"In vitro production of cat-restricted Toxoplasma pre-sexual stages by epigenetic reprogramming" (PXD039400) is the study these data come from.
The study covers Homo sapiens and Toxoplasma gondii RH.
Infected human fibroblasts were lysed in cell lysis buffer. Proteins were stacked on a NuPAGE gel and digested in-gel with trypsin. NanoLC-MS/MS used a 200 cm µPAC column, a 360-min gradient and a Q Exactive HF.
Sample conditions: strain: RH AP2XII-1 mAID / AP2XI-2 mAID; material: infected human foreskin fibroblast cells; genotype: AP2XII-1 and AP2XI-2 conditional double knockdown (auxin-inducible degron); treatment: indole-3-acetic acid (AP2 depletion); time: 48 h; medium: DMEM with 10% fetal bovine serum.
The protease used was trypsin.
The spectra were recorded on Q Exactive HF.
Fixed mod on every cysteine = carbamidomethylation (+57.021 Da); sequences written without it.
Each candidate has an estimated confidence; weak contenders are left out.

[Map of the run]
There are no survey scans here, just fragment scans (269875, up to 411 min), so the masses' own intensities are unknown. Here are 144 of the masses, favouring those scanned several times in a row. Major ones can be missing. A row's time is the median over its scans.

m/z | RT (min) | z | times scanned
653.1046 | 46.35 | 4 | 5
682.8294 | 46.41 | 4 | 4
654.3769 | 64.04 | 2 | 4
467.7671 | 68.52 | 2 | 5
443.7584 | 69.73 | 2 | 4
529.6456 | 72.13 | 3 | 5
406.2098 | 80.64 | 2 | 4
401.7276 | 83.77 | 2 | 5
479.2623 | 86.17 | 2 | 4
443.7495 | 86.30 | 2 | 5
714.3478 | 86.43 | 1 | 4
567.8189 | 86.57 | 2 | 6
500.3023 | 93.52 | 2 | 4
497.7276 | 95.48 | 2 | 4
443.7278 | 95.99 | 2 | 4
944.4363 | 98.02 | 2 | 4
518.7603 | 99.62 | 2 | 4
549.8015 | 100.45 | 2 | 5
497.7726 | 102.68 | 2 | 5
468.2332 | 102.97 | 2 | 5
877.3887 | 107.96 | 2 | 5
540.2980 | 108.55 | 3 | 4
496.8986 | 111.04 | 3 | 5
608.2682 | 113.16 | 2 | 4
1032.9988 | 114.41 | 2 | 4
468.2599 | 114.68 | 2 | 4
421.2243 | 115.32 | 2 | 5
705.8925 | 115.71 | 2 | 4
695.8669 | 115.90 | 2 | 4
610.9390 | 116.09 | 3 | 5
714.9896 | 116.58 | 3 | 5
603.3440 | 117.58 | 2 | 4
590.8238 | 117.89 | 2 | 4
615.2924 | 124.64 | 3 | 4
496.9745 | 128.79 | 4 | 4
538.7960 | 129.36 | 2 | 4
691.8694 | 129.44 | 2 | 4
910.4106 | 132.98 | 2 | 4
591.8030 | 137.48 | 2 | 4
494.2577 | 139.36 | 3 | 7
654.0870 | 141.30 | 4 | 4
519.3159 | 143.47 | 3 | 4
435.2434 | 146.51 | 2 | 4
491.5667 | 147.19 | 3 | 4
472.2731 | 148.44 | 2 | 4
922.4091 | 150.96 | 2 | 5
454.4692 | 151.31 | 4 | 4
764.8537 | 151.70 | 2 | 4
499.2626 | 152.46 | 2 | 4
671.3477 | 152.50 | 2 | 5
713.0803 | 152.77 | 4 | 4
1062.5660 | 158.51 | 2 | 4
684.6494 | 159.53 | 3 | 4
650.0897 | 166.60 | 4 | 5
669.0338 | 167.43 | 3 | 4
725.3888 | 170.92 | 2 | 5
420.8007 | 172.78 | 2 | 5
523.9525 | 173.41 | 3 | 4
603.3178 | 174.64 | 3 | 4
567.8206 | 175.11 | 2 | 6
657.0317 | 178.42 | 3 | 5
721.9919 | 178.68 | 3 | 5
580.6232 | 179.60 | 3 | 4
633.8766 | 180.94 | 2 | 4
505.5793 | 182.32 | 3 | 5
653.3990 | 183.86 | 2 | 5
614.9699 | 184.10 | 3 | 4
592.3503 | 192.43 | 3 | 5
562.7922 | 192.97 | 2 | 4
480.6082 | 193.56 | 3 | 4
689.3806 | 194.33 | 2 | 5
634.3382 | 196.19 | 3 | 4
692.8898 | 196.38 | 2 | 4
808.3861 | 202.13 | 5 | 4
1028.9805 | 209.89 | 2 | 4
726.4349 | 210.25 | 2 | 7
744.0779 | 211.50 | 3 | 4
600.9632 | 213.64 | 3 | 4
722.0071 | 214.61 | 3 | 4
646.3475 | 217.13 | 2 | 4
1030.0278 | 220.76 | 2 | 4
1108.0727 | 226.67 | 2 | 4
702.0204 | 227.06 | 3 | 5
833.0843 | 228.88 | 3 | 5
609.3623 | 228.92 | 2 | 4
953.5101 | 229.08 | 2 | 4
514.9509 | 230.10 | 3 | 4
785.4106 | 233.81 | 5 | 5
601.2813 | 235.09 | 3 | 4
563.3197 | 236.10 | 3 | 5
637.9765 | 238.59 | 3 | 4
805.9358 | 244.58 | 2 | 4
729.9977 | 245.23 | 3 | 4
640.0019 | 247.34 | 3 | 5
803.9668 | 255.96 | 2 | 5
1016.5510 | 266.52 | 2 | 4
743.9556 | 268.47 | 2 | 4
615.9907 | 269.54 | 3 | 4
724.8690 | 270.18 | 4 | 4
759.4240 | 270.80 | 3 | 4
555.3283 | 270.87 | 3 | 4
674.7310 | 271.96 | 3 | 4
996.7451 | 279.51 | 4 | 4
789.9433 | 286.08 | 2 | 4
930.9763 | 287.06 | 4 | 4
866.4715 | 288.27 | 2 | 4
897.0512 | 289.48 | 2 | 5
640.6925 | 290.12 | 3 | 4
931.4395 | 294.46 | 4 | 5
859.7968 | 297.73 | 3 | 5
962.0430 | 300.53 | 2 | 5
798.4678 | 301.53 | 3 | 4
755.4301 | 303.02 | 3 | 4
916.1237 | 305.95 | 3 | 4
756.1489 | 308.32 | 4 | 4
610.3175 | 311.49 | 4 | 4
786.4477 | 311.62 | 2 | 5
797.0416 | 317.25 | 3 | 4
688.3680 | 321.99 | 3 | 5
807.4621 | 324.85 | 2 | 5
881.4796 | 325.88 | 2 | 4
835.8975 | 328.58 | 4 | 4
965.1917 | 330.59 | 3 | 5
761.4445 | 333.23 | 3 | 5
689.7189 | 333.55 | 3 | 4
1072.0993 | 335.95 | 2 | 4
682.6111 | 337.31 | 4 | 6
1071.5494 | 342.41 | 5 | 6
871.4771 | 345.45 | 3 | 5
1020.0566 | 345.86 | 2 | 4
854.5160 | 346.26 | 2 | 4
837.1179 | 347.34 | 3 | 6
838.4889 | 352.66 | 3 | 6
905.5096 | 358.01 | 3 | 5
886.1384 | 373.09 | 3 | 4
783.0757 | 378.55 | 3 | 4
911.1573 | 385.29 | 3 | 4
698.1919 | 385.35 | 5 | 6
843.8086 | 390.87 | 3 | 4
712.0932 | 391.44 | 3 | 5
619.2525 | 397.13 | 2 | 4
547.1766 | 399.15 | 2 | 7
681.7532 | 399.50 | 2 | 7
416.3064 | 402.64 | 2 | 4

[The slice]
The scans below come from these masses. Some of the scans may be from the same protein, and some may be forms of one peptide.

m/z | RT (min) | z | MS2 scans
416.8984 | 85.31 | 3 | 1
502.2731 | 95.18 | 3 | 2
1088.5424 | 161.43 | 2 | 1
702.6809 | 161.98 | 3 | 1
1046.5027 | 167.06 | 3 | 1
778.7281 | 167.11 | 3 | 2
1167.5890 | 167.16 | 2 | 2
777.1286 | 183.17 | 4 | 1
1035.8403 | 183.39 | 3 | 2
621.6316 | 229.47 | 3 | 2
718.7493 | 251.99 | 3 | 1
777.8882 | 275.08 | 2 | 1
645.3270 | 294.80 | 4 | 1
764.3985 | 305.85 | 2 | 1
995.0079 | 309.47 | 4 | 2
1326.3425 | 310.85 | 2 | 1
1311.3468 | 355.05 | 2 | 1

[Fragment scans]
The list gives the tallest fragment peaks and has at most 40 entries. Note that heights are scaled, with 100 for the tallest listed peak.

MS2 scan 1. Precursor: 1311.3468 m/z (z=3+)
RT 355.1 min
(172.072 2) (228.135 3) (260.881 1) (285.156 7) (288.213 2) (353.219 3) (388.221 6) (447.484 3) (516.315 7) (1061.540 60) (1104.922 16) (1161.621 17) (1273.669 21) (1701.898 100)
Possible sequences:
1) GNLINIVDGGLLFQATDQATGEPMTVLVGSTWNKPSGK selected as M+3	45%
2) GNLIN[+0.9840]IVDGGLLFQATDQATGEPMTVLVGSTWNKPSGK selected as M+2	10%
Either deamidation, or the instrument picked a heavier isotope.
Protein: Rhoptry protein ROP7 (BN1205_050030, A0A0F7UNS7, Toxoplasma gondii), if the peptide is right
Labelled peaks for the first candidate:
- 1701.90: y16
- 1061.54: y10
- 285.16: b3
- 516.32: y5
- 388.22: y4
- 228.14: internal NL
- 172.07: b2

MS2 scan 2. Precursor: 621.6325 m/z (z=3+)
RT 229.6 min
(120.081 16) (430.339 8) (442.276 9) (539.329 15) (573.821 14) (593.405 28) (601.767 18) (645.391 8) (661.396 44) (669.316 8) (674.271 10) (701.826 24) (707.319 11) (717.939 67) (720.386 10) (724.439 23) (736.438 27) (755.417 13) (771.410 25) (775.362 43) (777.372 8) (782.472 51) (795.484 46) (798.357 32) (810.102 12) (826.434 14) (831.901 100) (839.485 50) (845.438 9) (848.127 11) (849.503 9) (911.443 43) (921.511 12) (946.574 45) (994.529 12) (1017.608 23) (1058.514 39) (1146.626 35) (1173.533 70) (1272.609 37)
Possible sequences:
1) VFSQEVDFLEEHMPR	90%
Protein: Uncharacterized protein (BN1205_071010, A0A0F7VA30, Toxoplasma gondii)
Labelled peaks:
- 1173.53: y9
- 911.44: y7
- 1058.51: y8
- 1272.61: y10
- 798.36: y6
- 120.08: imm F
- 669.32: y5

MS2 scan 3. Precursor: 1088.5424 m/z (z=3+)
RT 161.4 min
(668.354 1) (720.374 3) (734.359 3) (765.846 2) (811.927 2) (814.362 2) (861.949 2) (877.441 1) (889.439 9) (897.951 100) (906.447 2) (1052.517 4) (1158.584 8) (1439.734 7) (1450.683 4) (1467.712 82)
Possible sequences:
1) RVWPERPQPVFTEGDPPDLETNSLYYR selected as M+2	60%
Protein: Rhoptry protein ROP7 (BN1205_050030, A0A0F7UNS7, Toxoplasma gondii), if the peptide is right
Labelled peaks:
- 897.95: b15++
- 1467.71: y12
- 889.44: b15-NH3++
- 1158.58: y9
- 1450.68: y12-NH3
- 1052.52: b18++
- 734.36: y12++
- 811.93: b13++
- 668.35: b5

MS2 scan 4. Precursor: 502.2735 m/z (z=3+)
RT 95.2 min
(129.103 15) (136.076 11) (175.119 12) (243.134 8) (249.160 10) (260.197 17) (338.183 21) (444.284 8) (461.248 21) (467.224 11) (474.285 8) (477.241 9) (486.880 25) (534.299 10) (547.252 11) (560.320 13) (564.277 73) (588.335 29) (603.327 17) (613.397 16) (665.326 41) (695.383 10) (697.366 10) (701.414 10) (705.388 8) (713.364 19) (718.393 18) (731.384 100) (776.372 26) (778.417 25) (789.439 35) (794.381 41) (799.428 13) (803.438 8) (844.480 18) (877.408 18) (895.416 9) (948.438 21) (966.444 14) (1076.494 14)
Possible sequences:
1) LLALQATETPEYR	99%
Protein: Rhoptry protein ROP7 (BN1205_050030, A0A0F7UNS7, Toxoplasma gondii)
Labelled peaks:
- 564.28: y4
- 665.33: y5
- 338.18: y2
- 948.44: y8-H2O
- 877.41: y7-H2O
- 1076.49: y9-H2O
- 966.44: y8
- 175.12: y1
- 547.25: y4-NH3
- 467.22: y3
- 136.08: imm Y
- 895.42: y7

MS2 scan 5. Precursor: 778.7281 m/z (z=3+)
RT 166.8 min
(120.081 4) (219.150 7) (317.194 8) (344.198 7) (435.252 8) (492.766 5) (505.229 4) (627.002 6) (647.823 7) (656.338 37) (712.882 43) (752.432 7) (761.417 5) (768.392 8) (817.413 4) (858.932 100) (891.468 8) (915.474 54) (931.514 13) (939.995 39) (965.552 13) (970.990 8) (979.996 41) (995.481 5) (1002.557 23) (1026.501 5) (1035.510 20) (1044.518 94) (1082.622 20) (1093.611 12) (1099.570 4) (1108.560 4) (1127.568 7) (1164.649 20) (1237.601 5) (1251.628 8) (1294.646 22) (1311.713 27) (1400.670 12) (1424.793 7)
Possible sequences:
1) FVEELYELPTEDRPLADAAR	90%
Protein: Rhoptry protein ROP7 (BN1205_050030, A0A0F7UNS7, Toxoplasma gondii)
Labelled peaks:
- 858.93: y15++
- 1044.52: y18++
- 915.47: y16++
- 712.88: y13++
- 980.00: y17++
- 656.34: y12++
- 1294.65: y12-NH3
- 1035.51: y18-H2O++
- 970.99: y17-H2O++
- 768.39: y14-H2O++
- 435.25: y8++
- 317.19: y3
- 219.15: a2
- 647.82: y12-NH3++
- 492.77: y9++
- 505.23: b4
- 120.08: imm F

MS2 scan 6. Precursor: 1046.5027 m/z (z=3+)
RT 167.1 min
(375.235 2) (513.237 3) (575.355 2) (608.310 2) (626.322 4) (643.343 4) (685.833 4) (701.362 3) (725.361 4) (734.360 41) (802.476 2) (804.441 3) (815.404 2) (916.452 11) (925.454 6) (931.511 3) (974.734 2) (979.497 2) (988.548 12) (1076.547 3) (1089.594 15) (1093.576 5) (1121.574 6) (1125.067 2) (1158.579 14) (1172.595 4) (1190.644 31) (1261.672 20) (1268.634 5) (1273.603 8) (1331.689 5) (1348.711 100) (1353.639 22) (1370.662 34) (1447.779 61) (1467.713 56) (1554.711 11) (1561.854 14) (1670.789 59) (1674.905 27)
Possible sequences:
1) VW[+31.9898]PERPQPVFTEGDPPDLETNSLYYR	35%
Protein: Rhoptry protein ROP7 (BN1205_050030, A0A0F7UNS7, Toxoplasma gondii), if the peptide is right
Labelled peaks:
- 1670.79: b14
- 1467.71: y12
- 734.36: y12++
- 1370.66: y11
- 1353.64: y11-NH3
- 1158.58: y9
- 916.45: y7
- 1273.60: y10
- 925.45: b7
- 1121.57: b9
- 1093.58: a9
- 1268.63: b10
- 685.83: y11++
- 725.36: y12-H2O++
- 701.36: y5
- 815.40: y6

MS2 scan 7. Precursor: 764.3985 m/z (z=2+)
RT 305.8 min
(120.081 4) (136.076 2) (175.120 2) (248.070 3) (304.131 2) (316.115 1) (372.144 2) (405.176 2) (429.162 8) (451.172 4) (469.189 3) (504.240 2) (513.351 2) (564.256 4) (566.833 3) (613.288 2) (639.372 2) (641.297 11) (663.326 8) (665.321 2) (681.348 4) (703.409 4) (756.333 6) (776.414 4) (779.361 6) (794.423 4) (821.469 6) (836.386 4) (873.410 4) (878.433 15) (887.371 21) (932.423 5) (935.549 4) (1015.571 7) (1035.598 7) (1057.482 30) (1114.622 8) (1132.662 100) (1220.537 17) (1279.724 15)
Possible sequences:
1) SCFPTLCFLILR selected as M+1	75%
Protein: Uncharacterized protein (BN1205_071010, A0A0F7VA30, Toxoplasma gondii), if the peptide is right
Labelled peaks:
- 1132.66: y9
- 1279.72: y10
- 1035.60: y8
- 821.47: y6
- 120.08: imm F
- 566.83: y9++
- 248.07: b2
- 175.12: y1

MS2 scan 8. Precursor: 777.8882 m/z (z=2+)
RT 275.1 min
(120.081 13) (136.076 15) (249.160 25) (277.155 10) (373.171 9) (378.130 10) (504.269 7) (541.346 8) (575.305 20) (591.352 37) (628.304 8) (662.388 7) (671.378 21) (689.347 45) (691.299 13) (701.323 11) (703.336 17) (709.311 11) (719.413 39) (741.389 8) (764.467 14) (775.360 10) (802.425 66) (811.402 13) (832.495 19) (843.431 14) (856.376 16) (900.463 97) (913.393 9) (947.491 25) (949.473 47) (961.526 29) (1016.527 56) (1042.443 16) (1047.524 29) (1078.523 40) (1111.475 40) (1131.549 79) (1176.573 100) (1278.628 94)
Possible sequences:
1) LYFDDVLNALEDK	99%
Protein: Uncharacterized protein (BN1205_071010, A0A0F7VA30, Toxoplasma gondii)
Labelled peaks:
- 1278.63: y11
- 1131.55: y10
- 802.43: y7
- 1016.53: y9
- 689.35: y6
- 249.16: a2
- 575.31: y5
- 136.08: imm Y
- 120.08: imm F
- 378.13: internal FDD
- 277.16: b2
- 373.17: y3-H2O
- 504.27: y4

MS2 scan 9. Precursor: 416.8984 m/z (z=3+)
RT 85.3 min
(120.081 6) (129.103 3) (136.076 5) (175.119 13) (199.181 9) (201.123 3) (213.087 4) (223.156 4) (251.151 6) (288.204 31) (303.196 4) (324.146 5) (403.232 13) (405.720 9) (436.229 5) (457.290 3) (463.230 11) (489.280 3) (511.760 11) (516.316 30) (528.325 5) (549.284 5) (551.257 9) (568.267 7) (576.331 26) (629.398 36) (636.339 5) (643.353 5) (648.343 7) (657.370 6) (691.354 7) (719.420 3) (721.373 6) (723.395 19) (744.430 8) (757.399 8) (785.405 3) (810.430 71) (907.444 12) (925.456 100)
Possible sequences:
1) ILPDSFCLKR	99%
Protein: Rhoptry protein ROP7 (BN1205_050030, A0A0F7UNS7, Toxoplasma gondii)
Labelled peaks:
- 925.46: y7
- 810.43: y6
- 576.33: y4
- 723.40: y5
- 175.12: y1
- 907.44: y7-H2O
- 463.23: y7++
- 511.76: y8++
- 199.18: a2
- 405.72: y6++
- 120.08: imm F
- 549.28: internal FCLK
- 213.09: internal PD

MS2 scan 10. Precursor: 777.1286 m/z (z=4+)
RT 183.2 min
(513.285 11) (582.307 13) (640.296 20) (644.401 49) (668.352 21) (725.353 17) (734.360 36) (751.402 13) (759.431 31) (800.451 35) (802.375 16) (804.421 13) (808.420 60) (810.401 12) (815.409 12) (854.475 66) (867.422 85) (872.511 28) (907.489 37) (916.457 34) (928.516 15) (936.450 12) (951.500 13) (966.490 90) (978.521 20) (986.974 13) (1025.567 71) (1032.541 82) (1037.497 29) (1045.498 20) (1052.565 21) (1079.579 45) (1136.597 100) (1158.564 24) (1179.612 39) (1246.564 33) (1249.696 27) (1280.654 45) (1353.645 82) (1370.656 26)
Possible sequences:
1) VWPERPQPVFTEGDPPDLETNSLYYR	90%
Protein: Rhoptry protein ROP7 (BN1205_050030, A0A0F7UNS7, Toxoplasma gondii)
Labelled peaks:
- 1353.65: y11-NH3
- 734.36: y12++
- 916.46: y7
- 1370.66: y11
- 1158.56: y9
- 668.35: b5
- 1045.50: y8
- 725.35: b12-NH3++
- 815.41: y6

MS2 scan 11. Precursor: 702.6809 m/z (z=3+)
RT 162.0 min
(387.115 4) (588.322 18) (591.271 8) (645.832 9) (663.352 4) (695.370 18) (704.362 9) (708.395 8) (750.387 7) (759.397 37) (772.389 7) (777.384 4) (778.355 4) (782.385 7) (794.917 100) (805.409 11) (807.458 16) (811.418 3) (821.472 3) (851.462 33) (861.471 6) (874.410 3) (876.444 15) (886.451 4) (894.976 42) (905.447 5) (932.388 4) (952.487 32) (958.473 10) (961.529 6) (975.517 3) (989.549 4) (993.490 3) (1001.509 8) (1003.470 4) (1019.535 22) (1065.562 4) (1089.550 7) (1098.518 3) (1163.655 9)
Possible sequences:
1) DSDSLAQVDRPDVALWYR	99%
Protein: Uncharacterized protein (BN1205_071010, A0A0F7VA30, Toxoplasma gondii)
Labelled peaks:
- 794.92: y13++
- 894.98: y15++
- 759.40: y12++
- 851.46: y14++
- 952.49: y16++
- 1019.54: y8
- 588.32: y9++
- 695.37: y11++
- 807.46: y6
- 645.83: y10++
- 1001.51: y8-H2O
- 708.40: y5
- 750.39: y12-H2O++
- 905.45: y7-NH3
- 886.45: y15-NH3++
- 387.12: b4-H2O

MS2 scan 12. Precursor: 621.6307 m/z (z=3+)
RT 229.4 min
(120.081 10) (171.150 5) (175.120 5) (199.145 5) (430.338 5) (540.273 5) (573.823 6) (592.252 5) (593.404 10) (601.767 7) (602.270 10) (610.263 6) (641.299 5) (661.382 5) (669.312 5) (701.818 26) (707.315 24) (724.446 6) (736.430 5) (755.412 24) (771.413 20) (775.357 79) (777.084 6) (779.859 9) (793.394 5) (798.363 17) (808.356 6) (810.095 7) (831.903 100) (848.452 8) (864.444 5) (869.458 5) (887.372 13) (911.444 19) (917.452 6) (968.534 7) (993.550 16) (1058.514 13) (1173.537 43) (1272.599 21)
The same precursor as scan 2 and at about the same time. Recurring here: that scan's y5, y6, y7, y8, y9 and y10.
Possible sequences:
1) VFSQEVDFLEEHMPR	99%
Protein: Uncharacterized protein (BN1205_071010, A0A0F7VA30, Toxoplasma gondii)
Labelled peaks:
- 1173.54: y9
- 1272.60: y10
- 911.44: y7
- 798.36: y6
- 1058.51: y8
- 120.08: imm F
- 669.31: y5
- 540.27: y4
- 175.12: y1

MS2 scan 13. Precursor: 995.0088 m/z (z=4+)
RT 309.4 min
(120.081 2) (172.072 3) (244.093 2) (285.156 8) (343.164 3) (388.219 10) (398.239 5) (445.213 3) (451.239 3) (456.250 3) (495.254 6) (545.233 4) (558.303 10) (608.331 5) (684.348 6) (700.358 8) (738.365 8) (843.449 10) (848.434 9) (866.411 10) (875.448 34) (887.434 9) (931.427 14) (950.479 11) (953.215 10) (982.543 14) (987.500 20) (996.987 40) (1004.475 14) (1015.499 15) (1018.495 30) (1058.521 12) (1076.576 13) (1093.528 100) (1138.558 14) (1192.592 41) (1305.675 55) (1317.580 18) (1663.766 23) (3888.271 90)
Possible sequences:
1) GNLINIVDGGLLFQATDQATGEPM[+15.9949]TVLVGSTW[+31.9898]NKPSGK	40%
Protein: Rhoptry protein ROP7 (BN1205_050030, A0A0F7UNS7, Toxoplasma gondii), if the peptide is right
Labelled peaks:
- 1093.53: y10
- 1305.68: y12
- 1192.59: y11
- 875.45: y16++
- 1018.50: y9-H2O
- 388.22: y4
- 843.45: y16-CH4SO++
- 848.43: y7
- 285.16: b3
- 495.25: b5-NH3
- 608.33: b6-NH3
- 398.24: b4
- 343.16: internal DGGL
- 445.21: internal PM[+15.9949]TV
- 172.07: b2
- 244.09: internal DQ
- 120.08: imm F

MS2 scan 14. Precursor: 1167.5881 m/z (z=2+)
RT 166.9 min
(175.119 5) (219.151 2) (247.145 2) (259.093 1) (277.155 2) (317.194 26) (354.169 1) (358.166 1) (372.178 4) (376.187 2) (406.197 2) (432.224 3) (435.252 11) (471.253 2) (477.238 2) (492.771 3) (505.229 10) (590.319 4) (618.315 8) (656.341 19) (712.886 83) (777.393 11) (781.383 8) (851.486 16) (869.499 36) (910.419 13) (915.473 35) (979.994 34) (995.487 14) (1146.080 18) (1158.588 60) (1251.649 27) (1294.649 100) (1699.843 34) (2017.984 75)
The same neutral mass as scan 5, at another charge and at about the same time. The peaks in common include scan 5's b4, y3, y12++, y13++, y16++ and y17++.
Possible sequences:
1) FVEELYELPTEDRPLADAAR	99%
Protein: Rhoptry protein ROP7 (BN1205_050030, A0A0F7UNS7, Toxoplasma gondii)
Labelled peaks:
- 1294.65: y12-NH3
- 712.89: y13++
- 2017.98: b17
- 1158.59: p-H2O++
- 869.50: y8
- 915.47: y16++
- 1699.84: y15-NH3
- 979.99: y17++
- 317.19: y3
- 656.34: y12++
- 851.49: y8-H2O
- 910.42: b7
- 777.39: y14++
- 505.23: b4
- 618.32: b5
- 781.38: b6
- 175.12: y1
- 590.32: a5
- 372.18: internal EEL
- 432.22: y4
- 376.19: b3
- 406.20: internal ELY
- 477.24: a4
- 247.15: b2
- 219.15: a2
- 277.16: internal LY
- 259.09: internal EE
- 354.17: internal EEL-H2O

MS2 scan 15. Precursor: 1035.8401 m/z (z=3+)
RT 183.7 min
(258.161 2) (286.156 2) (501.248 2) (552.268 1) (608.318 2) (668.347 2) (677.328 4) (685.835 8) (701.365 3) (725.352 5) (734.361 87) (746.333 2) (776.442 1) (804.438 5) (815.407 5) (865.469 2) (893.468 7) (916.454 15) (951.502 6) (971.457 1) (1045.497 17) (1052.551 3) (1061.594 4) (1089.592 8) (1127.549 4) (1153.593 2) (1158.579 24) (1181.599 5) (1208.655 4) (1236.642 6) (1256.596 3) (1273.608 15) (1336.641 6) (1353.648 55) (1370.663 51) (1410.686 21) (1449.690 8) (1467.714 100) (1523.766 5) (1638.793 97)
Same neutral mass as scan 10, at another charge and at about the same time. The peaks in common include scan 10's b5, y6, y7, y8, y9, y11 and y12++.
Possible sequences:
1) VWPERPQPVFTEGDPPDLETNSLYYR	99%
Protein: Rhoptry protein ROP7 (BN1205_050030, A0A0F7UNS7, Toxoplasma gondii)
Labelled peaks:
- 1467.71: y12
- 1638.79: b14
- 734.36: y12++
- 1353.65: y11-NH3
- 1370.66: y11
- 1158.58: y9
- 1410.69: y24++
- 1045.50: y8
- 916.45: y7
- 1273.61: y10
- 1089.59: b9
- 685.84: y11++
- 893.47: b7
- 815.41: y6
- 1523.77: b13
- 1061.59: a9
- 677.33: y11-NH3++
- 701.37: y5
- 608.32: internal PERPQ
- 865.47: a7
- 501.25: y3
- 668.35: b5
- 258.16: a2
- 286.16: b2
- 552.27: internal PPDLE

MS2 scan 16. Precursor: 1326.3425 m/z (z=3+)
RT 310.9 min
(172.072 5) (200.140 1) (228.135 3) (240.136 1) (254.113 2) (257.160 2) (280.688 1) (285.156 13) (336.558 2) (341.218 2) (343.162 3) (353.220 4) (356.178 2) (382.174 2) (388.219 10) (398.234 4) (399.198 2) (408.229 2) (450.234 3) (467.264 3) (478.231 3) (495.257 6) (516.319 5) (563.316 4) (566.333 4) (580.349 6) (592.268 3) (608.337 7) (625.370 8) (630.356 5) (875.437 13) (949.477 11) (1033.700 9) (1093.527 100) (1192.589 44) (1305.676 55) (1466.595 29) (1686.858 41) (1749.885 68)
Possible sequences:
1) GNLINIVDGGLLFQATDQATGEPM[+15.9949]TVLVGSTW[+31.9898]NKPSGK	35%
Protein: Rhoptry protein ROP7 (BN1205_050030, A0A0F7UNS7, Toxoplasma gondii), if the peptide is right
Labelled peaks:
- 1093.53: y10
- 1749.89: y16
- 1305.68: y12
- 1192.59: y11
- 875.44: y16++
- 285.16: b3
- 949.48: y8
- 388.22: y4
- 625.37: b6
- 608.34: b6-NH3
- 495.26: b5-NH3
- 630.36: y6
- 172.07: b2
- 516.32: y5
- 398.23: b4
- 228.14: internal NL
- 343.16: internal DGGL
- 341.22: internal NLI
- 257.16: a3
- 200.14: internal NL-CO

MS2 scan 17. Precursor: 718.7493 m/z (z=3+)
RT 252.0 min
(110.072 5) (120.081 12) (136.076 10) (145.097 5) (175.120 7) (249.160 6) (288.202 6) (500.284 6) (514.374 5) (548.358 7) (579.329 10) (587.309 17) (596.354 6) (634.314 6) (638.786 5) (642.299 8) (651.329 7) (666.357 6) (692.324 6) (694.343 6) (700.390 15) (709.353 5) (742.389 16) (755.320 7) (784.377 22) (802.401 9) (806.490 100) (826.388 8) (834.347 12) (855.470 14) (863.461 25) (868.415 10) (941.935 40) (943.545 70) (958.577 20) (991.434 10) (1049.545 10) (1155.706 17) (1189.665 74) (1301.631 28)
Possible sequences:
1) VPSSLLSDSILVHPLPLGGPR	90%
Protein: Uncharacterized protein (BN1205_039020, V4Z6D2, Toxoplasma gondii)
Labelled peaks:
- 806.49: y8
- 943.55: y9
- 1155.71: y11
- 579.33: y6-NH3
- 175.12: y1
- 596.35: y6
- 110.07: imm H

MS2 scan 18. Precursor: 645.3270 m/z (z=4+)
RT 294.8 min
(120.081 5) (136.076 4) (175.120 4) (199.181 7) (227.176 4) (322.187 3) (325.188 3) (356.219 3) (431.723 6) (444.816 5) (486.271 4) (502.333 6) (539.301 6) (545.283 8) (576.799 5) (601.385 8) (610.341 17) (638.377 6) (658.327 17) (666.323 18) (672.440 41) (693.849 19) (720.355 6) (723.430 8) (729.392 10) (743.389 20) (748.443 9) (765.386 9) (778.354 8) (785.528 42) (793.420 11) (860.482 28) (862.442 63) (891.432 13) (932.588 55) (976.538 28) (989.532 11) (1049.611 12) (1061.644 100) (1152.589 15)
Possible sequences:
1) VTEGPFFSEVVAYYEHIHQAVR	90%
Protein: Alpha-mannosidase 2x (MAN2A2, P49641, Homo sapiens)
Labelled peaks:
- 860.48: y7
- 743.39: y12++
- 693.85: y11++
- 610.34: y5
- 658.33: y10++
- 1152.59: y9
- 989.53: y8
- 723.43: y6
- 120.08: imm F
- 576.80: y9++
- 175.12: y1
- 486.27: y8-H2O++
- 136.08: imm Y

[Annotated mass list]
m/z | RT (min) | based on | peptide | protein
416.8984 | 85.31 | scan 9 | ILPDSFCLKR | Rhoptry protein ROP7 (A0A0F7UNS7)
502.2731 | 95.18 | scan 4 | LLALQATETPEYR | Rhoptry protein ROP7 (A0A0F7UNS7)
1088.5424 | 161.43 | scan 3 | RVWPERPQPVFTEGDPPDLETNSLYYR selected as M+2 (uncertain) | Rhoptry protein ROP7 (A0A0F7UNS7), if the peptide is right
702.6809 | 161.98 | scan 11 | DSDSLAQVDRPDVALWYR | Uncharacterized protein (A0A0F7VA30)
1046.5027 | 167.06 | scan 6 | VW[+31.9898]PERPQPVFTEGDPPDLETNSLYYR (only a guess) | Rhoptry protein ROP7 (A0A0F7UNS7), if the peptide is right
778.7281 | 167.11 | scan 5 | FVEELYELPTEDRPLADAAR | Rhoptry protein ROP7 (A0A0F7UNS7)
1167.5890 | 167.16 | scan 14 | FVEELYELPTEDRPLADAAR | Rhoptry protein ROP7 (A0A0F7UNS7)
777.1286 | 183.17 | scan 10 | VWPERPQPVFTEGDPPDLETNSLYYR | Rhoptry protein ROP7 (A0A0F7UNS7)
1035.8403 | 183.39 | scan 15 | VWPERPQPVFTEGDPPDLETNSLYYR | Rhoptry protein ROP7 (A0A0F7UNS7)
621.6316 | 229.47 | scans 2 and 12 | VFSQEVDFLEEHMPR | Uncharacterized protein (A0A0F7VA30)
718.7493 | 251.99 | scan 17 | VPSSLLSDSILVHPLPLGGPR | Uncharacterized protein (V4Z6D2)
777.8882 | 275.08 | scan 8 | LYFDDVLNALEDK | Uncharacterized protein (A0A0F7VA30)
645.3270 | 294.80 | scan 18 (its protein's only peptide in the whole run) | VTEGPFFSEVVAYYEHIHQAVR | MAN2A2 (rests on one peptide)
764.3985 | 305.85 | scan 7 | SCFPTLCFLILR selected as M+1 (uncertain) | Uncharacterized protein (A0A0F7VA30), if the peptide is right
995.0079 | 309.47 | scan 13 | GNLINIVDGGLLFQATDQATGEPM[+15.9949]TVLVGSTW[+31.9898]NKPSGK (only a guess) | Rhoptry protein ROP7 (A0A0F7UNS7), if the peptide is right
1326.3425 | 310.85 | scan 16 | GNLINIVDGGLLFQATDQATGEPM[+15.9949]TVLVGSTW[+31.9898]NKPSGK (only a guess) | Rhoptry protein ROP7 (A0A0F7UNS7), if the peptide is right
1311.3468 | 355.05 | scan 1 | GNLINIVDGGLLFQATDQATGEPMTVLVGSTWNKPSGK selected as M+3 (only a guess) | Rhoptry protein ROP7 (A0A0F7UNS7), if the peptide is right

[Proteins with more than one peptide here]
- Scans 2, 8, 11 and 12: 3 peptides of Uncharacterized protein (BN1205_071010, A0A0F7VA30, Toxoplasma gondii). These scans cover residues 598-610, 725-739 and 1143-1160 of its 1238 residues. Scan 7 may belong here too.
- Scans 4, 5, 9, 10, 14 and 15: 4 peptides of Rhoptry protein ROP7 (BN1205_050030, A0A0F7UNS7, Toxoplasma gondii). These scans cover residues 172-197, 370-389, 413-422 and 532-544 of its 575 residues. Scans 1, 3, 6, 13 and 16 may belong here too.